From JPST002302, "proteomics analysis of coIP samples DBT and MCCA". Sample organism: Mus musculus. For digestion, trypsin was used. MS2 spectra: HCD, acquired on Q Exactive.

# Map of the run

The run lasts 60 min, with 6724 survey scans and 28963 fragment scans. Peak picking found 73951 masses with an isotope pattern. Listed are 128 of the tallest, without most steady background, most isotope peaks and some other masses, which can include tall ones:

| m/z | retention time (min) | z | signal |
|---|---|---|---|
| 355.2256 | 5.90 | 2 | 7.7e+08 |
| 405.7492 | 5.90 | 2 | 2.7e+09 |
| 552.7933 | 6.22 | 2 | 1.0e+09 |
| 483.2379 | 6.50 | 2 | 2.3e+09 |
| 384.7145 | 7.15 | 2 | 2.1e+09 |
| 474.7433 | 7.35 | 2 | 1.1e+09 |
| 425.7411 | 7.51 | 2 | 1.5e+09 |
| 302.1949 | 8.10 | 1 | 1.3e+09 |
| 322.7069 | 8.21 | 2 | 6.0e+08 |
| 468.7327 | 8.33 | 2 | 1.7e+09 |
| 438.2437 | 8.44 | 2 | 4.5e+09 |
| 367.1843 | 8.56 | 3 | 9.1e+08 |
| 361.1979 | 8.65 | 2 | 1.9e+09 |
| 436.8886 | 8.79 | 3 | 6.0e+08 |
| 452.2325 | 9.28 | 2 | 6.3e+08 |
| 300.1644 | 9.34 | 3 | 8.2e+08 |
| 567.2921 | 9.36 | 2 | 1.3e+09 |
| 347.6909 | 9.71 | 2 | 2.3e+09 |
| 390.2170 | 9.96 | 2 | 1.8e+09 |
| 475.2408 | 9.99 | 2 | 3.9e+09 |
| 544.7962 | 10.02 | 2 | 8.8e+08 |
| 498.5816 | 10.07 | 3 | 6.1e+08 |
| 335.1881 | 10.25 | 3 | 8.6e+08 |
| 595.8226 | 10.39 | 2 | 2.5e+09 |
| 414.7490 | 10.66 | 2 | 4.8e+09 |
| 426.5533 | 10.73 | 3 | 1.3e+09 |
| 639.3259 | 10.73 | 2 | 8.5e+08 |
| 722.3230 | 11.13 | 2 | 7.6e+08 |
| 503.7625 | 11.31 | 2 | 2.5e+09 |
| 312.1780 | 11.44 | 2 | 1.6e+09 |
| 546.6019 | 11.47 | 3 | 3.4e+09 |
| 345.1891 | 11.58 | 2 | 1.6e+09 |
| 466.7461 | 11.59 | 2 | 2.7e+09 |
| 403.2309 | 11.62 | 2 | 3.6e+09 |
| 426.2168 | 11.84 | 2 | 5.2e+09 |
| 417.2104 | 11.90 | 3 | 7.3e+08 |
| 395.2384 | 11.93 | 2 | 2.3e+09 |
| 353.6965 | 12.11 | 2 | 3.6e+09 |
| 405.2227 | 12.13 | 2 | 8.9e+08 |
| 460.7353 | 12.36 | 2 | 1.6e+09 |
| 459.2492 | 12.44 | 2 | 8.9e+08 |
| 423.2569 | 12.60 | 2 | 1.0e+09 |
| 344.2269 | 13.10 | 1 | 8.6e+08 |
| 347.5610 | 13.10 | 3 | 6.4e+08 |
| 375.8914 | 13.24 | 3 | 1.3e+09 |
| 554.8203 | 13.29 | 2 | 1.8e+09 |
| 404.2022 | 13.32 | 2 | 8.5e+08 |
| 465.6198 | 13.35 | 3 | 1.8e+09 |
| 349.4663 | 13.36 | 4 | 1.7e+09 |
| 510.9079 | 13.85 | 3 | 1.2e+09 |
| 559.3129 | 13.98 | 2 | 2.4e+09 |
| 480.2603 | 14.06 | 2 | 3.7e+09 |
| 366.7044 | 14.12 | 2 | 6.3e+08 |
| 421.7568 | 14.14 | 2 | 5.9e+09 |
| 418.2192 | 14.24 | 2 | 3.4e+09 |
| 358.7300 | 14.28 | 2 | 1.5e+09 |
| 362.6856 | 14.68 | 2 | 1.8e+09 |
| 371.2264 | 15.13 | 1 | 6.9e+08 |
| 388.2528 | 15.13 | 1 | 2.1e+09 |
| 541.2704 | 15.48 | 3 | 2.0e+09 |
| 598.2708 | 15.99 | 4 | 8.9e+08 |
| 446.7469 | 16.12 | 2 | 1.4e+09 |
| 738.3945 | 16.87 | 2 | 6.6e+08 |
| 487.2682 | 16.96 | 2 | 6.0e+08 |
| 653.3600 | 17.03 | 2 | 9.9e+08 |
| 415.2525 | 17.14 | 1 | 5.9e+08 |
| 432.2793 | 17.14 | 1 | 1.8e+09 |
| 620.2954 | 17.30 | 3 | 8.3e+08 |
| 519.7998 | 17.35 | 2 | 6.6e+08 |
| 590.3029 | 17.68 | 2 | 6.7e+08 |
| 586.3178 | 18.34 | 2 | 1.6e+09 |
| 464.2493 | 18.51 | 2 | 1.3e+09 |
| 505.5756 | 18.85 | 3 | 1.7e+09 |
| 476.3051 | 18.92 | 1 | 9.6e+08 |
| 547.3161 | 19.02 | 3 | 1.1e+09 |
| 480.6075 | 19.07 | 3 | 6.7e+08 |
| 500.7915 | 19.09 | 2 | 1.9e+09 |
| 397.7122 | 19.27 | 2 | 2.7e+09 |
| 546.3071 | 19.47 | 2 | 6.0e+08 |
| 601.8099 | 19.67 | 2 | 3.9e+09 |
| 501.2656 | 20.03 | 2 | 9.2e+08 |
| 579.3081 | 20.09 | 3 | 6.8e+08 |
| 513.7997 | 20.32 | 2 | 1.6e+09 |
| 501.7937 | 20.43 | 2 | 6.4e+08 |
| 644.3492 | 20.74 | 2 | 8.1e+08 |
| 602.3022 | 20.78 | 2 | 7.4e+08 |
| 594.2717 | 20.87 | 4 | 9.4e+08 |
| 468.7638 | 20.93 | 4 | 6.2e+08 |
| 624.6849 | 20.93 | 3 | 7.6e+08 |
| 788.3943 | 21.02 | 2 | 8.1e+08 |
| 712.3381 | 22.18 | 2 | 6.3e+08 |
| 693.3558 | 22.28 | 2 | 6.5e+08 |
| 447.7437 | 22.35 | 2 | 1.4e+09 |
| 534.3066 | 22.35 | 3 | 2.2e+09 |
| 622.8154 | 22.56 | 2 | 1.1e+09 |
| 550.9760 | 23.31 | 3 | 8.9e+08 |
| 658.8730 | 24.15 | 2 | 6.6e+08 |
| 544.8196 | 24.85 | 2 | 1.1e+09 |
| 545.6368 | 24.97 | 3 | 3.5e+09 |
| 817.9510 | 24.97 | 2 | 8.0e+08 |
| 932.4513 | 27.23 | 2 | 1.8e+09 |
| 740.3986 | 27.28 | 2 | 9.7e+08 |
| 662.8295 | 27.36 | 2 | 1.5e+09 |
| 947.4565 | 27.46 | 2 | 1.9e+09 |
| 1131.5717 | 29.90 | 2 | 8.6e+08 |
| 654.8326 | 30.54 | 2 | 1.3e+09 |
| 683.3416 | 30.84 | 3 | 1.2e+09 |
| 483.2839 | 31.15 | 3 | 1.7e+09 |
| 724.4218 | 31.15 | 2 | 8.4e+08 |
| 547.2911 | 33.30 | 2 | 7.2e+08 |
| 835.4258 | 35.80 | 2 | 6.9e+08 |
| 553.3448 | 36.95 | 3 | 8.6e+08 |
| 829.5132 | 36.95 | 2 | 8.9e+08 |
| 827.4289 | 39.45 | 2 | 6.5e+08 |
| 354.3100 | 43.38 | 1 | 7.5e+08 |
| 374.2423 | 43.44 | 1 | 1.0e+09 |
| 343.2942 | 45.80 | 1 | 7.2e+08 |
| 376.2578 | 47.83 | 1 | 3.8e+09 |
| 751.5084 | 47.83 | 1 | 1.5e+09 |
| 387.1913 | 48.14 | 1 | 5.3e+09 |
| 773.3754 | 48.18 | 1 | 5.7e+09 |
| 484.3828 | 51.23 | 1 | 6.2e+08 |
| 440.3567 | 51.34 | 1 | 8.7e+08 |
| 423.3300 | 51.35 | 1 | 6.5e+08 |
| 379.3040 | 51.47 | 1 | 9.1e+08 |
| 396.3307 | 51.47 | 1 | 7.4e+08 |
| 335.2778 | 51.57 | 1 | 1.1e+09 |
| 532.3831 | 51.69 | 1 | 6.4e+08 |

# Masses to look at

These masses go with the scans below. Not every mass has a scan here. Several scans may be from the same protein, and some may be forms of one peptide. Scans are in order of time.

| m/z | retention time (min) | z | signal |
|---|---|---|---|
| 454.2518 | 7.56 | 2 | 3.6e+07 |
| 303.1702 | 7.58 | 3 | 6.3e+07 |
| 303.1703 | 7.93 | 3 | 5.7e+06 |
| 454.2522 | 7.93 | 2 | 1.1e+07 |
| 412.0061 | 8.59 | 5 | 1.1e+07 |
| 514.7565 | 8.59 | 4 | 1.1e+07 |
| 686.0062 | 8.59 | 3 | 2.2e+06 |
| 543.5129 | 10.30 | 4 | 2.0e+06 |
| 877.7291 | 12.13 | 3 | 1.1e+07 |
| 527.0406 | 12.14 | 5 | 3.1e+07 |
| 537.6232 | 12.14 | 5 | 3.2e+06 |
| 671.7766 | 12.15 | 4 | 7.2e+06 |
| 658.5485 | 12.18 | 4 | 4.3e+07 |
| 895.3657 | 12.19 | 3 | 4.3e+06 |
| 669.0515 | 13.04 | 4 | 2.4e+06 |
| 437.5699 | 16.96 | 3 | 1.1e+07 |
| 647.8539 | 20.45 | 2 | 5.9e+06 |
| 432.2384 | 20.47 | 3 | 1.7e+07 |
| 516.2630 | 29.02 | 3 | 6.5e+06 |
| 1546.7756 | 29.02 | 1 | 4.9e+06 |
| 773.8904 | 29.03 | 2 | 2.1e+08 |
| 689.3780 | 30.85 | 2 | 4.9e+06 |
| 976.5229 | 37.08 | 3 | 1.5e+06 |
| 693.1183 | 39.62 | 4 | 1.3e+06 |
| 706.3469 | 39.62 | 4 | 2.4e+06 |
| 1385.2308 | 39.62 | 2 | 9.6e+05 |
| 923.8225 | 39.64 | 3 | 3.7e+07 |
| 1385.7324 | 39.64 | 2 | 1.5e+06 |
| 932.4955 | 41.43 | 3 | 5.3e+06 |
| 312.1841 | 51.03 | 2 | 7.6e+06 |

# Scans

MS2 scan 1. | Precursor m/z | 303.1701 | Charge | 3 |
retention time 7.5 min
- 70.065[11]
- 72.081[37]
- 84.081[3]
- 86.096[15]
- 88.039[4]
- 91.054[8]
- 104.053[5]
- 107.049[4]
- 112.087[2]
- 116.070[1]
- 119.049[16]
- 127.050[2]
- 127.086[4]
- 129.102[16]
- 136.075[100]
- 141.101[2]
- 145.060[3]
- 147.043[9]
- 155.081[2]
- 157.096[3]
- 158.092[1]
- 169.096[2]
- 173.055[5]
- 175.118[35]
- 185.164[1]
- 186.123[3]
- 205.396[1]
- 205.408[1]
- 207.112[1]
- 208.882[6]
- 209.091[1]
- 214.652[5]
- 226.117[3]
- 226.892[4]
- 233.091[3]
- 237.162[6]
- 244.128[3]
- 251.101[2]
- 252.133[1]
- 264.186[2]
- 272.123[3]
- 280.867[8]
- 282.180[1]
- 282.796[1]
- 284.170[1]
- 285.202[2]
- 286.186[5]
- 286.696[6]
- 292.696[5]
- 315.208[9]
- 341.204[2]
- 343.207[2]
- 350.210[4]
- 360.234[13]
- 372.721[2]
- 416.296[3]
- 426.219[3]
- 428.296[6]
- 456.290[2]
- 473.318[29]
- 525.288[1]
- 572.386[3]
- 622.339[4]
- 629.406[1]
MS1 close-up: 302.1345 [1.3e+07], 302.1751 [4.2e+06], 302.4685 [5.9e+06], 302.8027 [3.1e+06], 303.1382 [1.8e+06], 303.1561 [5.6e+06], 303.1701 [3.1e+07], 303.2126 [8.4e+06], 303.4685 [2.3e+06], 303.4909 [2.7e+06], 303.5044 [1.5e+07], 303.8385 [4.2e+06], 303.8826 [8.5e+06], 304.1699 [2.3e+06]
Fragment matches: 72.081 imm. V | 86.096 imm. L/I | 88.039 imm. D | 112.087 imm. R-NH3 | 129.102 int GV-CO | 136.075 imm. Y | 145.060 int DG-CO | 157.096 int GV | 158.092 y1-NH3+ | 173.055 int DG | 175.118 y1+ | 237.162 y3++ | 251.101 a2+ | 272.123 int DGV | 286.696 y4++ | 315.208 y5++ | 343.207 y2-NH3+ | 360.234 y2+ | 372.721 y6++ | 456.290 y3-NH3+ | 473.318 y3+ | 572.386 y4+ | 629.406 y5+
Interpretation: YDGVIK(+57.02)R
Est. probability: 90%

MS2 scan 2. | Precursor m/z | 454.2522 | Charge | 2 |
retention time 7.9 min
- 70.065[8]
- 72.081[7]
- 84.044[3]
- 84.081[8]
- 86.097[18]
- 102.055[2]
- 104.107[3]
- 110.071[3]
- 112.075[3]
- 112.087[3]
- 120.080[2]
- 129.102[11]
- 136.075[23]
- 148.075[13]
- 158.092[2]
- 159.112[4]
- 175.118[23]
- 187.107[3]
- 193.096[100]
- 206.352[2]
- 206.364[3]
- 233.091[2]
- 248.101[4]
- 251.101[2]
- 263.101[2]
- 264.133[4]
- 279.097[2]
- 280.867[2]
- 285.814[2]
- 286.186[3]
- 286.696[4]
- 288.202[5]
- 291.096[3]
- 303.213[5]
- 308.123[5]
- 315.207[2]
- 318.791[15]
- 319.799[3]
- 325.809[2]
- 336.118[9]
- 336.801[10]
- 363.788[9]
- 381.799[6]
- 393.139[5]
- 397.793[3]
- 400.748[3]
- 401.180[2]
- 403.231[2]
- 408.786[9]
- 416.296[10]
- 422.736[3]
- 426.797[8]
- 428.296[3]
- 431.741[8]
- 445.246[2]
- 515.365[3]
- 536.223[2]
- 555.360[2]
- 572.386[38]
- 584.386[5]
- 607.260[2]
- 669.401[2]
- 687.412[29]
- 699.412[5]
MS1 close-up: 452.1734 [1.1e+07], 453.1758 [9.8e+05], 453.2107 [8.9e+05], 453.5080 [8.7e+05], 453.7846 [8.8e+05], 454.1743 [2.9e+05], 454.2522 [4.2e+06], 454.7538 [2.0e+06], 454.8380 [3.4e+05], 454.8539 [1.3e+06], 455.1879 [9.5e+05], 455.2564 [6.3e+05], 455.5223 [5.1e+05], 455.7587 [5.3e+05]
Fragment matches: 72.081 imm. V | 84.081 imm. K-NH3 | 86.097 imm. L/I | 112.087 imm. R-NH3 | 136.075 imm. Y | 158.092 y1-NH3+ | 175.118 y1+ | 193.096 a1+ | 286.186 y2-NH3+ | 286.696 y5++ | 303.213 y2+ | 308.123 a2+ | 336.118 b2+ | 393.139 b3+ | 416.296 y3+ | 445.246 p-H2O++ | 515.365 y4+ | 555.360 y5-NH3+ | 572.386 y5+ | 669.401 y6-H2O+ | 687.412 y6+
Interpretation: (+57.02)-YDGVIKR
Est. probability: 85%

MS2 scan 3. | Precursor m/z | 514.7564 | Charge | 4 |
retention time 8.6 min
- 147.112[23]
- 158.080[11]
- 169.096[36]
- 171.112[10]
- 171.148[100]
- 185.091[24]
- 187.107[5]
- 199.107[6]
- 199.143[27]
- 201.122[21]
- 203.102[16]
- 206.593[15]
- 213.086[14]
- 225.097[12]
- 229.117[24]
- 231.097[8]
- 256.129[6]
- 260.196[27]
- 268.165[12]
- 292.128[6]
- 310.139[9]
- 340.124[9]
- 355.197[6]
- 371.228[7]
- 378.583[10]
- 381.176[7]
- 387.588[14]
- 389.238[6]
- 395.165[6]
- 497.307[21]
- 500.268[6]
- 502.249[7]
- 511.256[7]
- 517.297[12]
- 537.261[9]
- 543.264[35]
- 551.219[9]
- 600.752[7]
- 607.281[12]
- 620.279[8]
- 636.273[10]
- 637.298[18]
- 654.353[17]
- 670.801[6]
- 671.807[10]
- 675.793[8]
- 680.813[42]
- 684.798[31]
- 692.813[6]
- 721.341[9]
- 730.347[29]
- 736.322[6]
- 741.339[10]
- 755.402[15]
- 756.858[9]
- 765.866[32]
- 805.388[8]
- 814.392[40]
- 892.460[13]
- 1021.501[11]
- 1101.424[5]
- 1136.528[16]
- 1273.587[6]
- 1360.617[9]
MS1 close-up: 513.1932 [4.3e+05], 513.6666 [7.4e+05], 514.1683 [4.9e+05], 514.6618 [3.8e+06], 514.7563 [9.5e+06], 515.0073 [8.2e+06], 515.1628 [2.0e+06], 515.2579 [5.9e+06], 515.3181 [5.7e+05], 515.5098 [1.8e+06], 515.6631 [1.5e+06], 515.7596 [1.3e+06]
Fragment matches: 147.112 y1+ | 169.096 int PA | 171.112 int AV | 171.148 a2+ | 187.107 int VS | 199.107 int TP | 199.143 b2+ | 201.122 int VE-CO | 203.102 int ET-CO | 213.086 int ET-H2O | 225.097 int SH | 229.117 int VE | 231.097 int ET | 260.196 y2+ | 268.165 int PAV | 340.124 int SHD | 355.197 int PAVS | 371.228 y3-H2O+ | 389.238 y3+ | 395.165 int HQE | 500.268 y4-NH3+ | 502.249 y8-H2O++ | 511.256 y8++ | 517.297 y4+ | 543.264 y14+++ | 607.281 int PAVSHD | 637.298 y10++ | 654.353 y5+ | 671.807 y11-H2O++ | 680.813 y11++ | 721.341 y12-H2O++ | 730.347 y12++ | 755.402 y6+ | 756.858 y13-H2O++ | 765.866 y13++ | 805.388 y14-H2O++ | 814.392 y14++ | 892.460 y7+ | 1021.501 y8+ | 1136.528 y9+ | 1273.587 y10+ | 1360.617 y11+
Interpretation: VVETPAVSHDEHTHQEIK
Est. probability: 99%

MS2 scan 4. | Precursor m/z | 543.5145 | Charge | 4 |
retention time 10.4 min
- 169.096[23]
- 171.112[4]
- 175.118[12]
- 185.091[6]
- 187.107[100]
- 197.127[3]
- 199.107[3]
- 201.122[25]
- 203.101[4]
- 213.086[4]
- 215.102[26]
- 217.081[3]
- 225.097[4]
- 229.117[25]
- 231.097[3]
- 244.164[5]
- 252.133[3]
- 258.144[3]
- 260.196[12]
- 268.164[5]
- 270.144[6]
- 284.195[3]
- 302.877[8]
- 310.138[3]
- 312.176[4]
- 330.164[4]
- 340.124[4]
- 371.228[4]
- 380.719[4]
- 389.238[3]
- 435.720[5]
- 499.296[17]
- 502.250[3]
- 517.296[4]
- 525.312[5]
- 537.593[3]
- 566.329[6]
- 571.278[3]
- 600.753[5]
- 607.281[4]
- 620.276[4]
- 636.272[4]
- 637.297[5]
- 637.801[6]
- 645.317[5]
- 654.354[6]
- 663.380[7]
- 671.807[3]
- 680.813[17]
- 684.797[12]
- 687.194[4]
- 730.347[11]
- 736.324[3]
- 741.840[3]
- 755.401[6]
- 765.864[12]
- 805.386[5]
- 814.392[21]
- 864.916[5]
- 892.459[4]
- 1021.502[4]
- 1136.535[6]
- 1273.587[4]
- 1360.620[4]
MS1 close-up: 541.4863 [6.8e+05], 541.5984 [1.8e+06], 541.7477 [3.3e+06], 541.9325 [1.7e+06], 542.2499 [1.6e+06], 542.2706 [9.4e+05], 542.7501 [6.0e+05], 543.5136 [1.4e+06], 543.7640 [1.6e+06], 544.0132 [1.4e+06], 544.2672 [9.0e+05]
Relative to scan 3, this peptide measures about 115.03 Da heavier. Recurring here: scan 3's y9+, y10+, y10++, y11+, y11++, y12++, y13++ and y14++.
Fragment matches: 169.096 int PA | 171.112 int AV | 187.107 a2+ | 199.107 int TP | 201.122 int VE-CO | 203.101 int ET-CO | 213.086 int ET-H2O | 215.102 b2+ | 225.097 int SH | 229.117 int VE | 231.097 int ET | 252.133 int TPA-H2O | 258.144 int AVS | 260.196 y2+ | 268.164 int PAV | 270.144 int TPA | 330.164 int VET | 340.124 int SHD | 371.228 y3-H2O+ | 389.238 y3+ | 502.250 y8-H2O++ | 517.296 y4+ | 607.281 int PAVSHD | 637.297 y10++ | 637.801 y10++ isotope | 654.354 y5+ | 671.807 y11-H2O++ | 680.813 y11++ | 730.347 y12++ | 755.401 y6+ | 765.864 y13++ | 805.386 y14-H2O++ | 814.392 y14++ | 864.916 y15++ | 892.459 y7+ | 1021.502 y8+ | 1136.535 y9+ | 1273.587 y10+ | 1360.620 y11+
Interpretation: DVVETPAVSHDEHTHQEIK
Est. probability: 99%

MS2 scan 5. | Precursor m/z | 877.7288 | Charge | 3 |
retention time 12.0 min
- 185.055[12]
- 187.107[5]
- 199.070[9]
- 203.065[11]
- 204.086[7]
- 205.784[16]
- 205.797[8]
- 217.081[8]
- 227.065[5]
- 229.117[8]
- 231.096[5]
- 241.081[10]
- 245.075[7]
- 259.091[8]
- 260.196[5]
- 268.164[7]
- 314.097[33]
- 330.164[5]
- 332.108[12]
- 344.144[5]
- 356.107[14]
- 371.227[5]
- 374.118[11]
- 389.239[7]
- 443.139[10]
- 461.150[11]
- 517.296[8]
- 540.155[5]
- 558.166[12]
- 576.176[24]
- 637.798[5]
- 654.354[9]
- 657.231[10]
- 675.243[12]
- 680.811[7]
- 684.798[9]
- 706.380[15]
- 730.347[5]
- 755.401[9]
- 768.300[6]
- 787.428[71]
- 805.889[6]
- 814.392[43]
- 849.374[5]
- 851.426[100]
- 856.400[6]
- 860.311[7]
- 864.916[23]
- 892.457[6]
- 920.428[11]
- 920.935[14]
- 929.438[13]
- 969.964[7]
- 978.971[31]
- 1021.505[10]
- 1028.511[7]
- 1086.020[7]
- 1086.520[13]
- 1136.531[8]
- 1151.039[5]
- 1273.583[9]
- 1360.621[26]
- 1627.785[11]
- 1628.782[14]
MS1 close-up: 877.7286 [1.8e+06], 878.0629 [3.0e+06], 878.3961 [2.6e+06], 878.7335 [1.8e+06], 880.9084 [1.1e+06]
Relative to scan 4, this peptide measures about 460.14 Da heavier. The peaks in common include that scan's y8+, y9+, y10+, y11+, y11++, y12++, y14++ and y15++. Shifted by that mass: that scan's b2+ to 675.243 (b6+ here).
Fragment matches: 185.055 b2-H2O+ | 187.107 int VS | 199.070 int SE-H2O | 203.065 b2+ | 217.081 int SE | 227.065 int ED-H2O | 229.117 int VE | 231.096 int ET | 241.081 int EE-H2O | 245.075 int ED | 259.091 int EE | 260.196 y2+ | 268.164 int PAV | 314.097 b3-H2O+ | 330.164 int VET | 332.108 b3+ | 344.144 int EDV | 356.107 int EED-H2O | 371.227 y3-H2O+ | 374.118 int EED | 389.239 y3+ | 443.139 b4-H2O+ | 461.150 b4+ | 517.296 y4+ | 558.166 b5-H2O+ | 576.176 b5+ | 654.354 y5+ | 657.231 b6-H2O+ | 675.243 b6+ | 680.811 y11++ | 730.347 y12++ | 755.401 y6+ | 814.392 y14++ | 856.400 y15-NH3++ | 864.916 y15++ | 892.457 y7+ | 920.428 y16-H2O++ | 920.935 y16-H2O++ isotope | 929.438 y16++ | 969.964 y17-H2O++ | 978.971 y17++ | 1021.505 y8+ | 1028.511 y18++ | 1086.020 y19++ | 1086.520 y19++ isotope | 1136.531 y9+ | 1273.583 y10+ | 1360.621 y11+ | 1627.785 y14+ | 1628.782 y14+ isotope
Interpretation: DSEEDVVETPAVSHDEHTHQEIK
Est. probability: 99%

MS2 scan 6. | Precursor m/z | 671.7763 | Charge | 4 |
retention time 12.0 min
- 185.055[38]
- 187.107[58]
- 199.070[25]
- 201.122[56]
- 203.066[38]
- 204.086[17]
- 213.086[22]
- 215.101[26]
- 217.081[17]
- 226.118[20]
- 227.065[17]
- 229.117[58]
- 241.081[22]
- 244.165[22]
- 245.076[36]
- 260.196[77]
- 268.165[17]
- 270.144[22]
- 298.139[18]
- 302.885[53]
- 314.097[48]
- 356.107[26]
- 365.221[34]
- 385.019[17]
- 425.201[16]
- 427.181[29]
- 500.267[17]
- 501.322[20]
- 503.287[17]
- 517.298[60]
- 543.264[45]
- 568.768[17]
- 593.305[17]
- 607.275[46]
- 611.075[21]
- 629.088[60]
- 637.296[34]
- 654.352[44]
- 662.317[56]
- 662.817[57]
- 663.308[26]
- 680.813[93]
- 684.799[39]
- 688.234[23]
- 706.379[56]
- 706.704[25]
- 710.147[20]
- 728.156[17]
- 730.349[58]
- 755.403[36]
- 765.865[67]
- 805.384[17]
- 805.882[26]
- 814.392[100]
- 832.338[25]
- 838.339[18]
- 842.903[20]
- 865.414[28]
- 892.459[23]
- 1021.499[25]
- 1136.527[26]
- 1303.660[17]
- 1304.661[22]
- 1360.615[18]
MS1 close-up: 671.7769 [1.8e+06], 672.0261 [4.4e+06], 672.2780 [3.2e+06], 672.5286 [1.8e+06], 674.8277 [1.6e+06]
Relative to scan 5, the neutral mass is about 52.91 Da heavier. Recurring here: scan 5's y6+, y7+, y8+, y9+, y11+, y11++, y12++ and y14++. Moved by the same mass: that scan's b3+ to 385.019, b5+ to 629.088, b6+ to 728.156.
Fragment matches: 185.055 b2-H2O+ | 187.107 int VS | 201.122 int VE-CO | 203.066 b2+ | 215.101 int DV | 217.081 int ED-CO | 227.065 int ED-H2O | 229.117 int VE | 245.076 int ED | 260.196 y2+ | 268.165 int PAV | 270.144 int TPA | 385.019 b3+ | 425.201 y10+++ | 500.267 y4-NH3+ | 517.298 y4+ | 543.264 y14+++ | 568.768 y9++ | 611.075 b5-H2O+ | 629.088 b5+ | 637.296 y10++ | 654.352 y5+ | 680.813 y11++ | 710.147 b6-H2O+ | 728.156 b6+ | 730.349 y12++ | 755.403 y6+ | 765.865 y13++ | 805.384 y14-H2O++ | 805.882 y14-NH3++ | 814.392 y14++ | 892.459 y7+ | 1021.499 y8+ | 1136.527 y9+ | 1360.615 y11+
Interpretation: DSEEDVVETPAVSHDEHTHQEIK + an iron(III) ion in place of three protons (+52.911 Da) (site open)
Est. probability: 90%

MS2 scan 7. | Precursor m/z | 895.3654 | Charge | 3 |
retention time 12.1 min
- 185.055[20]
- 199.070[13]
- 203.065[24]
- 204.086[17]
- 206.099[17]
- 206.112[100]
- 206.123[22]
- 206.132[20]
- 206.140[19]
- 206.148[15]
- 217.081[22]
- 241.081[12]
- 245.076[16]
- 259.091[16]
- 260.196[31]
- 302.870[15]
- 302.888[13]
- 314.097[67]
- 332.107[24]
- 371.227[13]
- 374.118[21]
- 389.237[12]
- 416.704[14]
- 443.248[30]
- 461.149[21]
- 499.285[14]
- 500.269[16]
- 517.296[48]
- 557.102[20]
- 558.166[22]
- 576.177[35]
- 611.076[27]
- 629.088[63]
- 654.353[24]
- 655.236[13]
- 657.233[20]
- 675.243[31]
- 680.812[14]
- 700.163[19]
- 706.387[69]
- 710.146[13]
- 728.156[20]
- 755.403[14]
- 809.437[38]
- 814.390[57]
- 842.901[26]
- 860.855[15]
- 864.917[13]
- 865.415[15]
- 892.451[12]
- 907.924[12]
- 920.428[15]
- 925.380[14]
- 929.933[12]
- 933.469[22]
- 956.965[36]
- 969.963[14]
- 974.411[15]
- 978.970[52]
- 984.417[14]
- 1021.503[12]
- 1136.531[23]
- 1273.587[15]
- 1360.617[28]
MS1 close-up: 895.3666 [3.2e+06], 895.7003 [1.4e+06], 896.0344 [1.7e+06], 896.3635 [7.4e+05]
Same neutral mass as scan 6, in a different charge state and at about the same time. A modification may sit on another residue here, which would move the fragments between the two sites. Shared peaks include scan 6's y4+, y5+, y6+, y8+, y9+, y11+, y11++ and y14++.
Fragment matches: 185.055 b2-H2O+ | 199.070 int SE-H2O | 203.065 b2+ | 217.081 int SE | 241.081 int EE-H2O | 245.076 int DE | 259.091 int EE | 260.196 y2+ | 314.097 b3-H2O+ | 332.107 b3+ | 371.227 y3-H2O+ | 389.237 y3+ | 461.149 b4+ | 499.285 y4-H2O+ | 500.269 y4-NH3+ | 517.296 y4+ | 611.076 b5-H2O+ | 629.088 b5+ | 654.353 y5+ | 680.812 y11++ | 700.163 a6+ | 710.146 b6-H2O+ | 728.156 b6+ | 755.403 y6+ | 814.390 y14++ | 864.917 y15++ | 865.415 y15++ isotope | 920.428 y16-H2O++ | 969.963 y17-H2O++ | 978.970 y17++ | 1021.503 y8+ | 1136.531 y9+ | 1273.587 y10+ | 1360.617 y11+
Interpretation: DSEEDVVETPAVSHDEHTHQEIK and an iron(III) ion in place of three protons (+52.911 Da), position not fixed by the fragments
Est. probability: 90%

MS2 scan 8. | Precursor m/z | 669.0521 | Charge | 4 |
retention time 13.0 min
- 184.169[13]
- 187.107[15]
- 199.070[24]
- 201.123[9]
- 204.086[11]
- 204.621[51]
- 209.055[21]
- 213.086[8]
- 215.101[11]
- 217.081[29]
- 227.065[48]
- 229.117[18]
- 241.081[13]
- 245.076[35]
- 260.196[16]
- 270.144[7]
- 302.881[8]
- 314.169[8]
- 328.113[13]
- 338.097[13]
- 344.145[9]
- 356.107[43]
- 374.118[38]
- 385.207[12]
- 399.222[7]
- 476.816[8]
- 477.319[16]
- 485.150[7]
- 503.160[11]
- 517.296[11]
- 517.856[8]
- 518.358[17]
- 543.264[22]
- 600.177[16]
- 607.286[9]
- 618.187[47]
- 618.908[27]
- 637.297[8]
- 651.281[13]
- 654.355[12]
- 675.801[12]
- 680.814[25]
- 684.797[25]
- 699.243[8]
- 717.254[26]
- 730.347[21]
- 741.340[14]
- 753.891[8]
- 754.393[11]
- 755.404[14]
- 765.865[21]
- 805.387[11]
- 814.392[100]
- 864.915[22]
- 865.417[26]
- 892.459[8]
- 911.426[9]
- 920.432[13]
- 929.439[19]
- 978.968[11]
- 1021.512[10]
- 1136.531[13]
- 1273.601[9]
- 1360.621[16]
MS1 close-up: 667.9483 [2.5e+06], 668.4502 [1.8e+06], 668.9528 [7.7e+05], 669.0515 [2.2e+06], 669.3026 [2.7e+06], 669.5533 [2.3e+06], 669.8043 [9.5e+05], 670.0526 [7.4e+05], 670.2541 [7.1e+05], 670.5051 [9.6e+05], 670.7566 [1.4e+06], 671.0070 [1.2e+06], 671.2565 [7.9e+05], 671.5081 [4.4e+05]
Compared with scan 5, this peptide measures about 42.01 Da heavier. Shared peaks include scan 5's y9+, y11+, y11++, y12++, y14++, y15++, y16++ and y17++. Shifted by that mass: scan 5's b2+ to 245.076, b3+ to 374.118, b4+ to 503.160, b5+ to 618.187, b6+ to 717.254.
Fragment matches: 187.107 int VS | 201.123 int VE-CO | 215.101 int DV | 217.081 a2+ | 227.065 b2-H2O+ | 229.117 int VE | 245.076 b2+ | 260.196 y2+ | 270.144 int TPA | 314.169 int DVV | 344.145 int EDV | 356.107 b3-H2O+ | 374.118 b3+ | 485.150 b4-H2O+ | 503.160 b4+ | 517.296 y4+ | 543.264 y14+++ | 600.177 b5-H2O+ | 607.286 int PAVSHD | 618.187 b5+ | 637.297 y10++ | 654.355 y5+ | 680.814 y11++ | 699.243 b6-H2O+ | 717.254 b6+ | 730.347 y12++ | 755.404 y6+ | 765.865 y13++ | 805.387 y14-H2O++ | 814.392 y14++ | 864.915 y15++ | 865.417 y15++ isotope | 892.459 y7+ | 920.432 y16-H2O++ | 929.439 y16++ | 978.968 y17++ | 1021.512 y8+ | 1136.531 y9+ | 1360.621 y11+
Interpretation: (+42.01)-DSEEDVVETPAVSHDEHTHQEIK
Est. probability: 90%

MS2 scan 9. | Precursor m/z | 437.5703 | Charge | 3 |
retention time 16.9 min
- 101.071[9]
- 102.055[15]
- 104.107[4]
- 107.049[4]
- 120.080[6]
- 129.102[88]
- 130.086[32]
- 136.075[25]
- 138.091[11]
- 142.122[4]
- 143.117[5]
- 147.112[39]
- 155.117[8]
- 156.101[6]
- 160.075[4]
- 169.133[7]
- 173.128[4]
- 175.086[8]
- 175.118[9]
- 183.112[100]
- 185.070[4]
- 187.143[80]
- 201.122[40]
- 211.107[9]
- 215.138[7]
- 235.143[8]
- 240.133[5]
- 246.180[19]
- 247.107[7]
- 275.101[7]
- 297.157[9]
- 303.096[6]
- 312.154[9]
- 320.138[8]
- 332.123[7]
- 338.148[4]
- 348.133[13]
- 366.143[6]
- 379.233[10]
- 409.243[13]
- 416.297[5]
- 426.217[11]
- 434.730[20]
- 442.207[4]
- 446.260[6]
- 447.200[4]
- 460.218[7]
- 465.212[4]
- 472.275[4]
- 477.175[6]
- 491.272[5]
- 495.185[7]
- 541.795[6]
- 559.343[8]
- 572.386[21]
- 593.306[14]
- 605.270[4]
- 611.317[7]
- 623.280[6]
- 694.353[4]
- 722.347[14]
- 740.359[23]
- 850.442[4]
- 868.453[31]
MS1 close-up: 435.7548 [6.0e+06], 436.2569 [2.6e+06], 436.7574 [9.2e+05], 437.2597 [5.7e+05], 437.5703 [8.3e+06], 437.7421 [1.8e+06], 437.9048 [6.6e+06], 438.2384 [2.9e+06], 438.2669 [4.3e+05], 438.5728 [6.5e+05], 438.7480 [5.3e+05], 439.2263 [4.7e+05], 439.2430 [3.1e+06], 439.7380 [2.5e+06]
Fragment matches: 102.055 a1+ | 129.102 y1-H2O+ | 130.086 y1-NH3+ | 136.075 imm. Y | 147.112 y1+ | 201.122 a2+ | 211.107 b2-H2O+ | 246.180 y2+ | 312.154 b3-H2O+ | 409.243 y3+ | 426.217 y6-NH3++ | 434.730 y6++ | 442.207 int KEW(+15.99)-H2O | 460.218 int KEW(+15.99) | 465.212 int W(+15.99)YV | 472.275 int TIKE | 477.175 int EW(+15.99)Y-H2O | 491.272 y7++ | 495.185 int EW(+15.99)Y | 541.795 y8++ | 593.306 y4-H2O+ | 611.317 y4+ | 623.280 int KEW(+15.99)Y | 722.347 y5-H2O+ | 740.359 y5+ | 850.442 y6-H2O+ | 868.453 y6+
Interpretation: EVTIKEW(+15.99)YVK
Est. probability: 90%

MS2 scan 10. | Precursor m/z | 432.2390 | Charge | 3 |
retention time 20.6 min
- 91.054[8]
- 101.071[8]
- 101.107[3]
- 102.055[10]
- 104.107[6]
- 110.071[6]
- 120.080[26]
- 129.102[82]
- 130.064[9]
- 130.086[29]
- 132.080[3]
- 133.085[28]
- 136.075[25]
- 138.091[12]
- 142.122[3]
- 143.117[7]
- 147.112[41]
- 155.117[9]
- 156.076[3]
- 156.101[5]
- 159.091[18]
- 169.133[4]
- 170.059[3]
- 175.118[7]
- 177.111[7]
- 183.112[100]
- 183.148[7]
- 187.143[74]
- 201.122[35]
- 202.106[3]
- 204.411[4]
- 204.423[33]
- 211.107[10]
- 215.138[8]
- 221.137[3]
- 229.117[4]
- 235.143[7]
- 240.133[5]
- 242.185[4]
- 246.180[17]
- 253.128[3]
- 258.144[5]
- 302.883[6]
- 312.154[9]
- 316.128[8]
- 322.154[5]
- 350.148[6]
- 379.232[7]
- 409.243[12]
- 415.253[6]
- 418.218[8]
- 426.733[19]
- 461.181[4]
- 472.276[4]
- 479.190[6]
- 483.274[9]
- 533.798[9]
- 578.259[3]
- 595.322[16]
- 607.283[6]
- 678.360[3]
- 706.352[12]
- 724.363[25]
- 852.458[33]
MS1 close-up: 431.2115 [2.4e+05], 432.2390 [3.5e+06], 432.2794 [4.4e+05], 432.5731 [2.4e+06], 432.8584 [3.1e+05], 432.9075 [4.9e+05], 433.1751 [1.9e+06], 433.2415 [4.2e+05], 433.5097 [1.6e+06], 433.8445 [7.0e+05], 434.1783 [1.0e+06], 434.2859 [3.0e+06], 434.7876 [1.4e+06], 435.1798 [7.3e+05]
Relative to scan 9, this peptide measures about 15.99 Da lighter. Shared peaks include scan 9's y1+, y2+ and y3+. Moved by the same mass, divided by the ion's charge: scan 9's y4+ to 595.322, y5+ to 724.363, y6+ to 852.458, y6++ to 426.733, y7++ to 483.274.
Fragment matches: 101.107 imm. K | 102.055 a1+ | 129.102 y1-H2O+ | 130.086 y1-NH3+ | 136.075 imm. Y | 147.112 y1+ | 159.091 imm. W | 201.122 a2+ | 211.107 b2-H2O+ | 229.117 b2+ | 246.180 y2+ | 312.154 b3-H2O+ | 409.243 y3+ | 418.218 y6-NH3++ | 426.733 y6++ | 461.181 int EWY-H2O | 472.276 int TIKE | 479.190 int EWY | 483.274 y7++ | 533.798 y8++ | 578.259 int EWYV | 595.322 y4+ | 607.283 int KEWY | 706.352 y5-H2O+ | 724.363 y5+ | 852.458 y6+
Interpretation: EVTIKEWYVK
Est. probability: 99%

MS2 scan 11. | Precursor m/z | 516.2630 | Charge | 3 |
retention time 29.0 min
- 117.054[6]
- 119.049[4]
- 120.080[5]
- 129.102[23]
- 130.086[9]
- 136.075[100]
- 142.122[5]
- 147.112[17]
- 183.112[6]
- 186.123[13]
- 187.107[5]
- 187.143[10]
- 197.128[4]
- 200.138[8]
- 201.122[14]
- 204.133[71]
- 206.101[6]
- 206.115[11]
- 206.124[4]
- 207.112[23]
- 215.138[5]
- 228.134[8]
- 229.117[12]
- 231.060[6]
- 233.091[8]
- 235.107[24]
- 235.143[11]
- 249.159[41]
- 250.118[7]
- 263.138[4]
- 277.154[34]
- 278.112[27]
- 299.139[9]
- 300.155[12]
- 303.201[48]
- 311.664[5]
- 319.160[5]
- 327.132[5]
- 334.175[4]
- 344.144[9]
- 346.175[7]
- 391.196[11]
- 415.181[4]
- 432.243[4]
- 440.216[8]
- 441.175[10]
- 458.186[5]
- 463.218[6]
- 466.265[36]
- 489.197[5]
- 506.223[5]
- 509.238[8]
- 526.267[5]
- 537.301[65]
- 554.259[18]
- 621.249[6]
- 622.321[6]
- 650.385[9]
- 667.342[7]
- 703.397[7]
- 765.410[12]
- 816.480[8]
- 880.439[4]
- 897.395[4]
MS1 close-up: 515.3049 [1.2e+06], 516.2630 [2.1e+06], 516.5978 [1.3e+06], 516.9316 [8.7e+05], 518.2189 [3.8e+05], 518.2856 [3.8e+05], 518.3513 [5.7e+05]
Fragment matches: 129.102 y1-H2O+ | 130.086 y1-NH3+ | 136.075 imm. Y | 147.112 y1+ | 186.123 y2-H2O+ | 187.107 y2-NH3+ | 200.138 int NL-CO | 201.122 int LD-CO | 204.133 y2+ | 207.112 int AY-CO | 228.134 int NL | 229.117 int LD | 231.060 int DD | 235.107 int AY | 235.143 int YV-CO | 249.159 a2+ | 250.118 int YN-CO | 263.138 int YV | 277.154 b2+ | 278.112 int YN | 299.139 int YY-CO | 300.155 int DIA | 303.201 y3+ | 327.132 int YY | 334.175 int AYV | 344.144 int LDD | 391.196 int YNL | 415.181 int DDIA | 440.216 b3+ | 441.175 int YYN | 458.186 int NLDD | 463.218 int DIAY | 466.265 y4+ | 506.223 int YNLD | 526.267 a4+ | 537.301 y5+ | 554.259 b4+ | 650.385 y6+ | 667.342 b5+ | 765.410 y7+ | 880.439 y8+ | 897.395 b7+
Interpretation: LYYNLDDIAYVGK
Est. probability: 99%

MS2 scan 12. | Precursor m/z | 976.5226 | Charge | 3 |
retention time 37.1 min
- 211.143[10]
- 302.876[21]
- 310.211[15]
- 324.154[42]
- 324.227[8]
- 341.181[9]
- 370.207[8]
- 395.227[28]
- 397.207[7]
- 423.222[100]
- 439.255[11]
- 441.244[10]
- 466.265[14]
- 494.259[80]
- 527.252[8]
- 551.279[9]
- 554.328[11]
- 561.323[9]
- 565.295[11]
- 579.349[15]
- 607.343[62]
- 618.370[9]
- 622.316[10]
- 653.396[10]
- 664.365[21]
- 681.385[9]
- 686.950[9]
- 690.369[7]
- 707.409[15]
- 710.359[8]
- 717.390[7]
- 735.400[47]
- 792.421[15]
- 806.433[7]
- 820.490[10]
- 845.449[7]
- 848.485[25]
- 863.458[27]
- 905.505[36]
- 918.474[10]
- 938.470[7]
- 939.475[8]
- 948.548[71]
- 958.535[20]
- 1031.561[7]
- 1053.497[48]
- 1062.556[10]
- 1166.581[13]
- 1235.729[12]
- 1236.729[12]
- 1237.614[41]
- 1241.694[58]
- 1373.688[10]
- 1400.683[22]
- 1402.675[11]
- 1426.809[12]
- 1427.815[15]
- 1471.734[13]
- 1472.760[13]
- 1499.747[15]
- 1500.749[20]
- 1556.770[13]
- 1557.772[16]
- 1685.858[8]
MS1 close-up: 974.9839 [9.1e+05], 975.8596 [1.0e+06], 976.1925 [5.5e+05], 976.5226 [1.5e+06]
Fragment matches: 324.227 int PLI | 439.255 int PLID | 527.252 b8++ | 561.323 y5+ | 690.369 y6+ | 710.359 b5+ | 918.474 y8+ | 938.470 b7+ | 939.475 b7+ isotope | 1031.561 y9+ | 1053.497 b8+ | 1166.581 b9+ | 1237.614 b10+ | 1241.694 y11+ | 1400.683 b11+ | 1426.809 y13+ | 1427.815 y13+ isotope | 1499.747 b12+ | 1500.749 b12+ isotope | 1556.770 b13+ | 1557.772 b13+ isotope
Interpretation: RLYYNLDDIAYVGKPLIDIETEALK selected as M+2
Est. probability: 99%

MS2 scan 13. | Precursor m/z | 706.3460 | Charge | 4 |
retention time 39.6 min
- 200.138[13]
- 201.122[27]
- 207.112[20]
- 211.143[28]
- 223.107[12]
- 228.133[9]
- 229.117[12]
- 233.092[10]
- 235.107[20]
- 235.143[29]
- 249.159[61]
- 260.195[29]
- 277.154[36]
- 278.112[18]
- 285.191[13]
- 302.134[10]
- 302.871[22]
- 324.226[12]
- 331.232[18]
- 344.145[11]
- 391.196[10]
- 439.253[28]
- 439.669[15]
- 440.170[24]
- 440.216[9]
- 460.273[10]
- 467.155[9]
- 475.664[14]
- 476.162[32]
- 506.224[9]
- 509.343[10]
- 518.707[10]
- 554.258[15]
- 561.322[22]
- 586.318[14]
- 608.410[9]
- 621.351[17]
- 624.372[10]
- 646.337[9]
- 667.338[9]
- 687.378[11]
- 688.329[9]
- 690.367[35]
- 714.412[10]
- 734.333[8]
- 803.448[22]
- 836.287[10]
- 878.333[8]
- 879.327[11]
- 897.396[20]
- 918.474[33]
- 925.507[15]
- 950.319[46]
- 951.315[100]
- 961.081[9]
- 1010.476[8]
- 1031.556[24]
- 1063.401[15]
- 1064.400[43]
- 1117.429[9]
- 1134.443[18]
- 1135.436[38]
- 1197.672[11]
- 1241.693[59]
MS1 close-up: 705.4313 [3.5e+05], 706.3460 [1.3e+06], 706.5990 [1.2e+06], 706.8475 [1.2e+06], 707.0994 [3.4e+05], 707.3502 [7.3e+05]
Fragment matches: nothing assigned
Interpretation: unidentified

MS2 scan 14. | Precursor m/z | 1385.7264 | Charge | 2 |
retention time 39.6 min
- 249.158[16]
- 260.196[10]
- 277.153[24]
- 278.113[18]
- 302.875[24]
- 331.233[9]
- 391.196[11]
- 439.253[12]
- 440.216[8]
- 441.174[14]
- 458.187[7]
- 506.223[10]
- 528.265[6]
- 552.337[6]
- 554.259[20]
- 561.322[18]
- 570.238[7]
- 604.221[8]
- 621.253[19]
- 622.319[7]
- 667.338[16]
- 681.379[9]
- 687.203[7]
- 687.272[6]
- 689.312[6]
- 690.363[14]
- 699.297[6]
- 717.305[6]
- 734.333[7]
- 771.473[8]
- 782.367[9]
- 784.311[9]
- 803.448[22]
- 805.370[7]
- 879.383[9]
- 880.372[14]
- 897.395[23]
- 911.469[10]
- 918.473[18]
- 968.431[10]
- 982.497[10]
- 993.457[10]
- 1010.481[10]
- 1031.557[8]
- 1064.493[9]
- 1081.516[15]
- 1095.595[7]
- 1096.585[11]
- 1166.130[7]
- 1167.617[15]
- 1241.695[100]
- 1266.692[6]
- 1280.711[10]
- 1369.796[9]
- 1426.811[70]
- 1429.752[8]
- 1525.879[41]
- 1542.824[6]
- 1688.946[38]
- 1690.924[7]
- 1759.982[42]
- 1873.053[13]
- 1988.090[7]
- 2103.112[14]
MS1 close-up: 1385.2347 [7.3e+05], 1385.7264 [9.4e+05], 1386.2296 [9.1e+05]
Fragment matches: 249.158 a2+ | 260.196 y2+ | 277.153 b2+ | 278.113 int YN | 331.233 y3+ | 391.196 int YNL | 439.253 int PLID | 440.216 b3+ | 441.174 int YYN | 458.187 int NLDD | 506.223 int YNLD | 552.337 int PLIDI | 554.259 b4+ | 561.322 y5+ | 667.338 b5+ | 681.379 int PLIDIE | 690.363 y6+ | 782.367 b6+ | 803.448 y7+ | 879.383 b7-H2O+ | 880.372 b7-NH3+ | 897.395 b7+ | 918.473 y8+ | 993.457 b8-NH3+ | 1010.481 b8+ | 1031.557 y9+ | 1064.493 b9-NH3+ | 1081.516 b9+ | 1241.695 y11+ | 1369.796 y12+ | 1426.811 y13+ | 1525.879 y14+ | 1688.946 y15+ | 1759.982 y16+ | 1873.053 y17+ | 1988.090 y18+ | 2103.112 y19+
Interpretation: LYYNLDDIAYVGKPLIDIETEALK selected as M+1
Est. probability: 99%

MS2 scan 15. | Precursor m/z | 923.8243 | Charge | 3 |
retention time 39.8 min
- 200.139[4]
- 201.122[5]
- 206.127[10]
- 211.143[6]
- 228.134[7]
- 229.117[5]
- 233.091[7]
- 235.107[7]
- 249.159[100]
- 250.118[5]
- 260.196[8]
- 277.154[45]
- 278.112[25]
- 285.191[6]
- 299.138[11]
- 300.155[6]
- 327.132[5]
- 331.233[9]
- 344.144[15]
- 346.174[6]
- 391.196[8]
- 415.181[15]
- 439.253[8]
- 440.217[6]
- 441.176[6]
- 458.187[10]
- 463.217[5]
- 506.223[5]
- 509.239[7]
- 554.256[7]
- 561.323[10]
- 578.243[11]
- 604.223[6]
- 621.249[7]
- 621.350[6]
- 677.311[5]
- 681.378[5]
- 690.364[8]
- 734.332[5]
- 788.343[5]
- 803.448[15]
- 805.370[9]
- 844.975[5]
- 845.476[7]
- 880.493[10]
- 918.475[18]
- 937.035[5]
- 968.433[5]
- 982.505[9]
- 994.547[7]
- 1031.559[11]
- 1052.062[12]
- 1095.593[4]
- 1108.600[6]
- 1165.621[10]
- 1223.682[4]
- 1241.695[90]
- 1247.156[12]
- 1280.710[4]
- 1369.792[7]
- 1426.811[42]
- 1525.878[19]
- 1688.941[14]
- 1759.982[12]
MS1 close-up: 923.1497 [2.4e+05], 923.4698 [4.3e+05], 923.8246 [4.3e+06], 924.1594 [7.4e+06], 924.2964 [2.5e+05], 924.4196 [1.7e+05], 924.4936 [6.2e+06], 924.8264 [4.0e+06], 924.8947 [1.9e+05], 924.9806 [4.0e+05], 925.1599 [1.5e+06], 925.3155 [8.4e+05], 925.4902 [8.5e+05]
Relative to scan 11, this peptide measures about 1222.68 Da heavier. The peaks in common include scan 11's b2+, b3+ and b4+. Shifted by that mass: scan 11's y1+ to 1369.792 (y12+ here), y2+ to 1426.811 (y13+ here), y3+ to 1525.878 (y14+ here), y4+ to 1688.941 (y15+ here), y5+ to 1759.982 (y16+ here).
Fragment matches: 200.139 int NL-CO | 201.122 int LD-CO | 211.143 int PL | 228.134 int NL | 229.117 int LD | 235.107 int AY | 249.159 a2+ | 250.118 int YN-CO | 260.196 y2+ | 277.154 b2+ | 278.112 int YN | 285.191 int VGK | 299.138 int YY-CO | 300.155 int DIA | 327.132 int YY | 331.233 y3+ | 344.144 int LDD | 391.196 int YNL | 415.181 int DDIA | 439.253 int PLID | 440.217 b3+ | 441.176 int YYN | 458.187 int NLDD | 463.217 int DIAY | 506.223 int YNLD | 554.256 b4+ | 561.323 y5+ | 621.350 y11++ | 681.378 int PLIDIE | 690.364 y6+ | 803.448 y7+ | 844.975 y15++ | 845.476 y15++ isotope | 880.493 y16++ | 918.475 y8+ | 937.035 y17++ | 994.547 y18++ | 1031.559 y9+ | 1052.062 y19++ | 1108.600 y20++ | 1165.621 y21++ | 1223.682 y11-H2O+ | 1241.695 y11+ | 1247.156 y22++ | 1369.792 y12+ | 1426.811 y13+ | 1525.878 y14+ | 1688.941 y15+ | 1759.982 y16+
Interpretation: LYYNLDDIAYVGKPLIDIETEALK
Est. probability: 99%

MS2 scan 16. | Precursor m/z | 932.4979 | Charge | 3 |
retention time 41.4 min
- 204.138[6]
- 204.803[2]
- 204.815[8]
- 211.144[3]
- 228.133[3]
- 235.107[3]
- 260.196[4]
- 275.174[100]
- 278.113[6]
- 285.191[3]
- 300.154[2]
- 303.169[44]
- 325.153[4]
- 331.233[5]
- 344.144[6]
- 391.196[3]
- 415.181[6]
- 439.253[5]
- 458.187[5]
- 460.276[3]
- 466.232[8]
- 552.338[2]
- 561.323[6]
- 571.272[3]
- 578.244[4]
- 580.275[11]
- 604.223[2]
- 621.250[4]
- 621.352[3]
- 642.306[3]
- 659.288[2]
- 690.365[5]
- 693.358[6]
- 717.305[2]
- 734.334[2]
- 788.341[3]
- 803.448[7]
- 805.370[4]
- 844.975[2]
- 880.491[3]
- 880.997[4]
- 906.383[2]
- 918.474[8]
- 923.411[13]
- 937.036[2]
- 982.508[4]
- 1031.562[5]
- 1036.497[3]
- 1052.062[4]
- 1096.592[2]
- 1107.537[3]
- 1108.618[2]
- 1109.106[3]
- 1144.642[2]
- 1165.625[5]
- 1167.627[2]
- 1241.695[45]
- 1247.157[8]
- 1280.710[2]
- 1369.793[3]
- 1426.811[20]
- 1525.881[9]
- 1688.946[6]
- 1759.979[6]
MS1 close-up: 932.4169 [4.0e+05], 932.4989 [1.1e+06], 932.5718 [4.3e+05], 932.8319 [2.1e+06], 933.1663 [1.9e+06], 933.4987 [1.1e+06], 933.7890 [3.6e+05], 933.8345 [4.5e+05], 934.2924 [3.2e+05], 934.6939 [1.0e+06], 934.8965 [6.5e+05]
Against scan 15, this peptide measures about 26.02 Da heavier. Shared peaks include scan 15's y15+, y15++, y16+, y16++, y17++, y19++, y21++ and y22++. Shifted by that mass: scan 15's b2+ to 303.169, b3+ to 466.232, b4+ to 580.275.
Fragment matches: 211.144 int PL | 228.133 int NL | 235.107 int AY | 260.196 y2+ | 275.174 a2+ | 278.113 int YN | 285.191 int VGK | 300.154 int DIA | 303.169 b2+ | 331.233 y3+ | 344.144 int LDD | 391.196 int YNL | 415.181 int DDIA | 439.253 int PLID | 458.187 int NLDD | 460.276 y4+ | 466.232 b3+ | 552.338 int PLIDI | 561.323 y5+ | 580.275 b4+ | 621.352 y11++ | 690.365 y6+ | 693.358 b5+ | 803.448 y7+ | 844.975 y15++ | 880.491 y16++ | 880.997 y16++ isotope | 906.383 b7-NH3+ | 918.474 y8+ | 923.411 b7+ | 937.036 y17++ | 1031.562 y9+ | 1036.497 b8+ | 1052.062 y19++ | 1107.537 b9+ | 1144.642 y10+ | 1165.625 y21++ | 1241.695 y11+ | 1247.157 y22++ | 1369.793 y12+ | 1426.811 y13+ | 1525.881 y14+ | 1688.946 y15+ | 1759.979 y16+
Interpretation: (+26.02)-LYYNLDDIAYVGKPLIDIETEALK
Est. probability: 85%

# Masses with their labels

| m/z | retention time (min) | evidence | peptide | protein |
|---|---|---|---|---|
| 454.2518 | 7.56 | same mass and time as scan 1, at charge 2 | YDGVIK(+57.02)R | Dbt |
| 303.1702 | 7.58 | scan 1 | YDGVIK(+57.02)R | Dbt |
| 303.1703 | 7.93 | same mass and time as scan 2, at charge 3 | (+57.02)-YDGVIKR | Dbt |
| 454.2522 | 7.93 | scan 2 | (+57.02)-YDGVIKR | Dbt |
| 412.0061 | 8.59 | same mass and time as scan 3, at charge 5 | VVETPAVSHDEHTHQEIK | Dbt |
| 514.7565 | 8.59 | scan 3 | VVETPAVSHDEHTHQEIK | Dbt |
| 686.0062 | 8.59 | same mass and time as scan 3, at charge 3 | VVETPAVSHDEHTHQEIK | Dbt |
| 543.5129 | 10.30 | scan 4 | DVVETPAVSHDEHTHQEIK | Dbt |
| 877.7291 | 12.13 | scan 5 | DSEEDVVETPAVSHDEHTHQEIK | Dbt |
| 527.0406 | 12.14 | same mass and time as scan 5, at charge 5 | DSEEDVVETPAVSHDEHTHQEIK | Dbt |
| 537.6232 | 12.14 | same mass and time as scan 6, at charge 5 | DSEEDVVETPAVSHDEHTHQEIK with an iron(III) ion in place of three protons (+52.911 Da) (unlocalised) | Dbt |
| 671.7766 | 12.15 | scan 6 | DSEEDVVETPAVSHDEHTHQEIK, carrying an iron(III) ion in place of three protons (+52.911 Da) at an undetermined site | Dbt |
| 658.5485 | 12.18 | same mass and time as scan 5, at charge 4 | DSEEDVVETPAVSHDEHTHQEIK | Dbt |
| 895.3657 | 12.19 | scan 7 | DSEEDVVETPAVSHDEHTHQEIK with an iron(III) ion in place of three protons (+52.911 Da) (unlocalised) | Dbt |
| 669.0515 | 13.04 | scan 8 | (+42.01)-DSEEDVVETPAVSHDEHTHQEIK | Dbt |
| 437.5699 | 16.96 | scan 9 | EVTIKEW(+15.99)YVK | Dbt |
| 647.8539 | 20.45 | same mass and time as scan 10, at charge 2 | EVTIKEWYVK | Dbt |
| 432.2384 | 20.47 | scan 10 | EVTIKEWYVK | Dbt |
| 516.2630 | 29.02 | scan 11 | LYYNLDDIAYVGK | Dbt |
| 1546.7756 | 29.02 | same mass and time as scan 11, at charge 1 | LYYNLDDIAYVGK | Dbt |
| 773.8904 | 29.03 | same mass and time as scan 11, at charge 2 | LYYNLDDIAYVGK | Dbt |
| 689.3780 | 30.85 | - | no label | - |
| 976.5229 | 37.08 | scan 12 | RLYYNLDDIAYVGKPLIDIETEALK selected as M+2 | Dbt |
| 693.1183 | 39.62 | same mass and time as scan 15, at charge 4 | LYYNLDDIAYVGKPLIDIETEALK | Dbt |
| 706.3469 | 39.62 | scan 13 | no label | - |
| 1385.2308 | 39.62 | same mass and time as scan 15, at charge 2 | LYYNLDDIAYVGKPLIDIETEALK | Dbt |
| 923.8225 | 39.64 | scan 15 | LYYNLDDIAYVGKPLIDIETEALK | Dbt |
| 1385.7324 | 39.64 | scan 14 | LYYNLDDIAYVGKPLIDIETEALK selected as M+1 | Dbt |
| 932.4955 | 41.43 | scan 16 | (+26.02)-LYYNLDDIAYVGKPLIDIETEALK | Dbt |
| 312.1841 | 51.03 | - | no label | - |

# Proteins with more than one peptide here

- Scans 1, 2, 3, 4, 5, 6, 7, 8, 9, 10, 11, 12, 14, 15 and 16: 8 peptides of Lipoamide acyltransferase component of branched-chain alpha-keto acid dehydrogenase complex, mitochondrial (Dbt, P53395). These scans cover residues 78-87 and 114-167 of its 482 residues.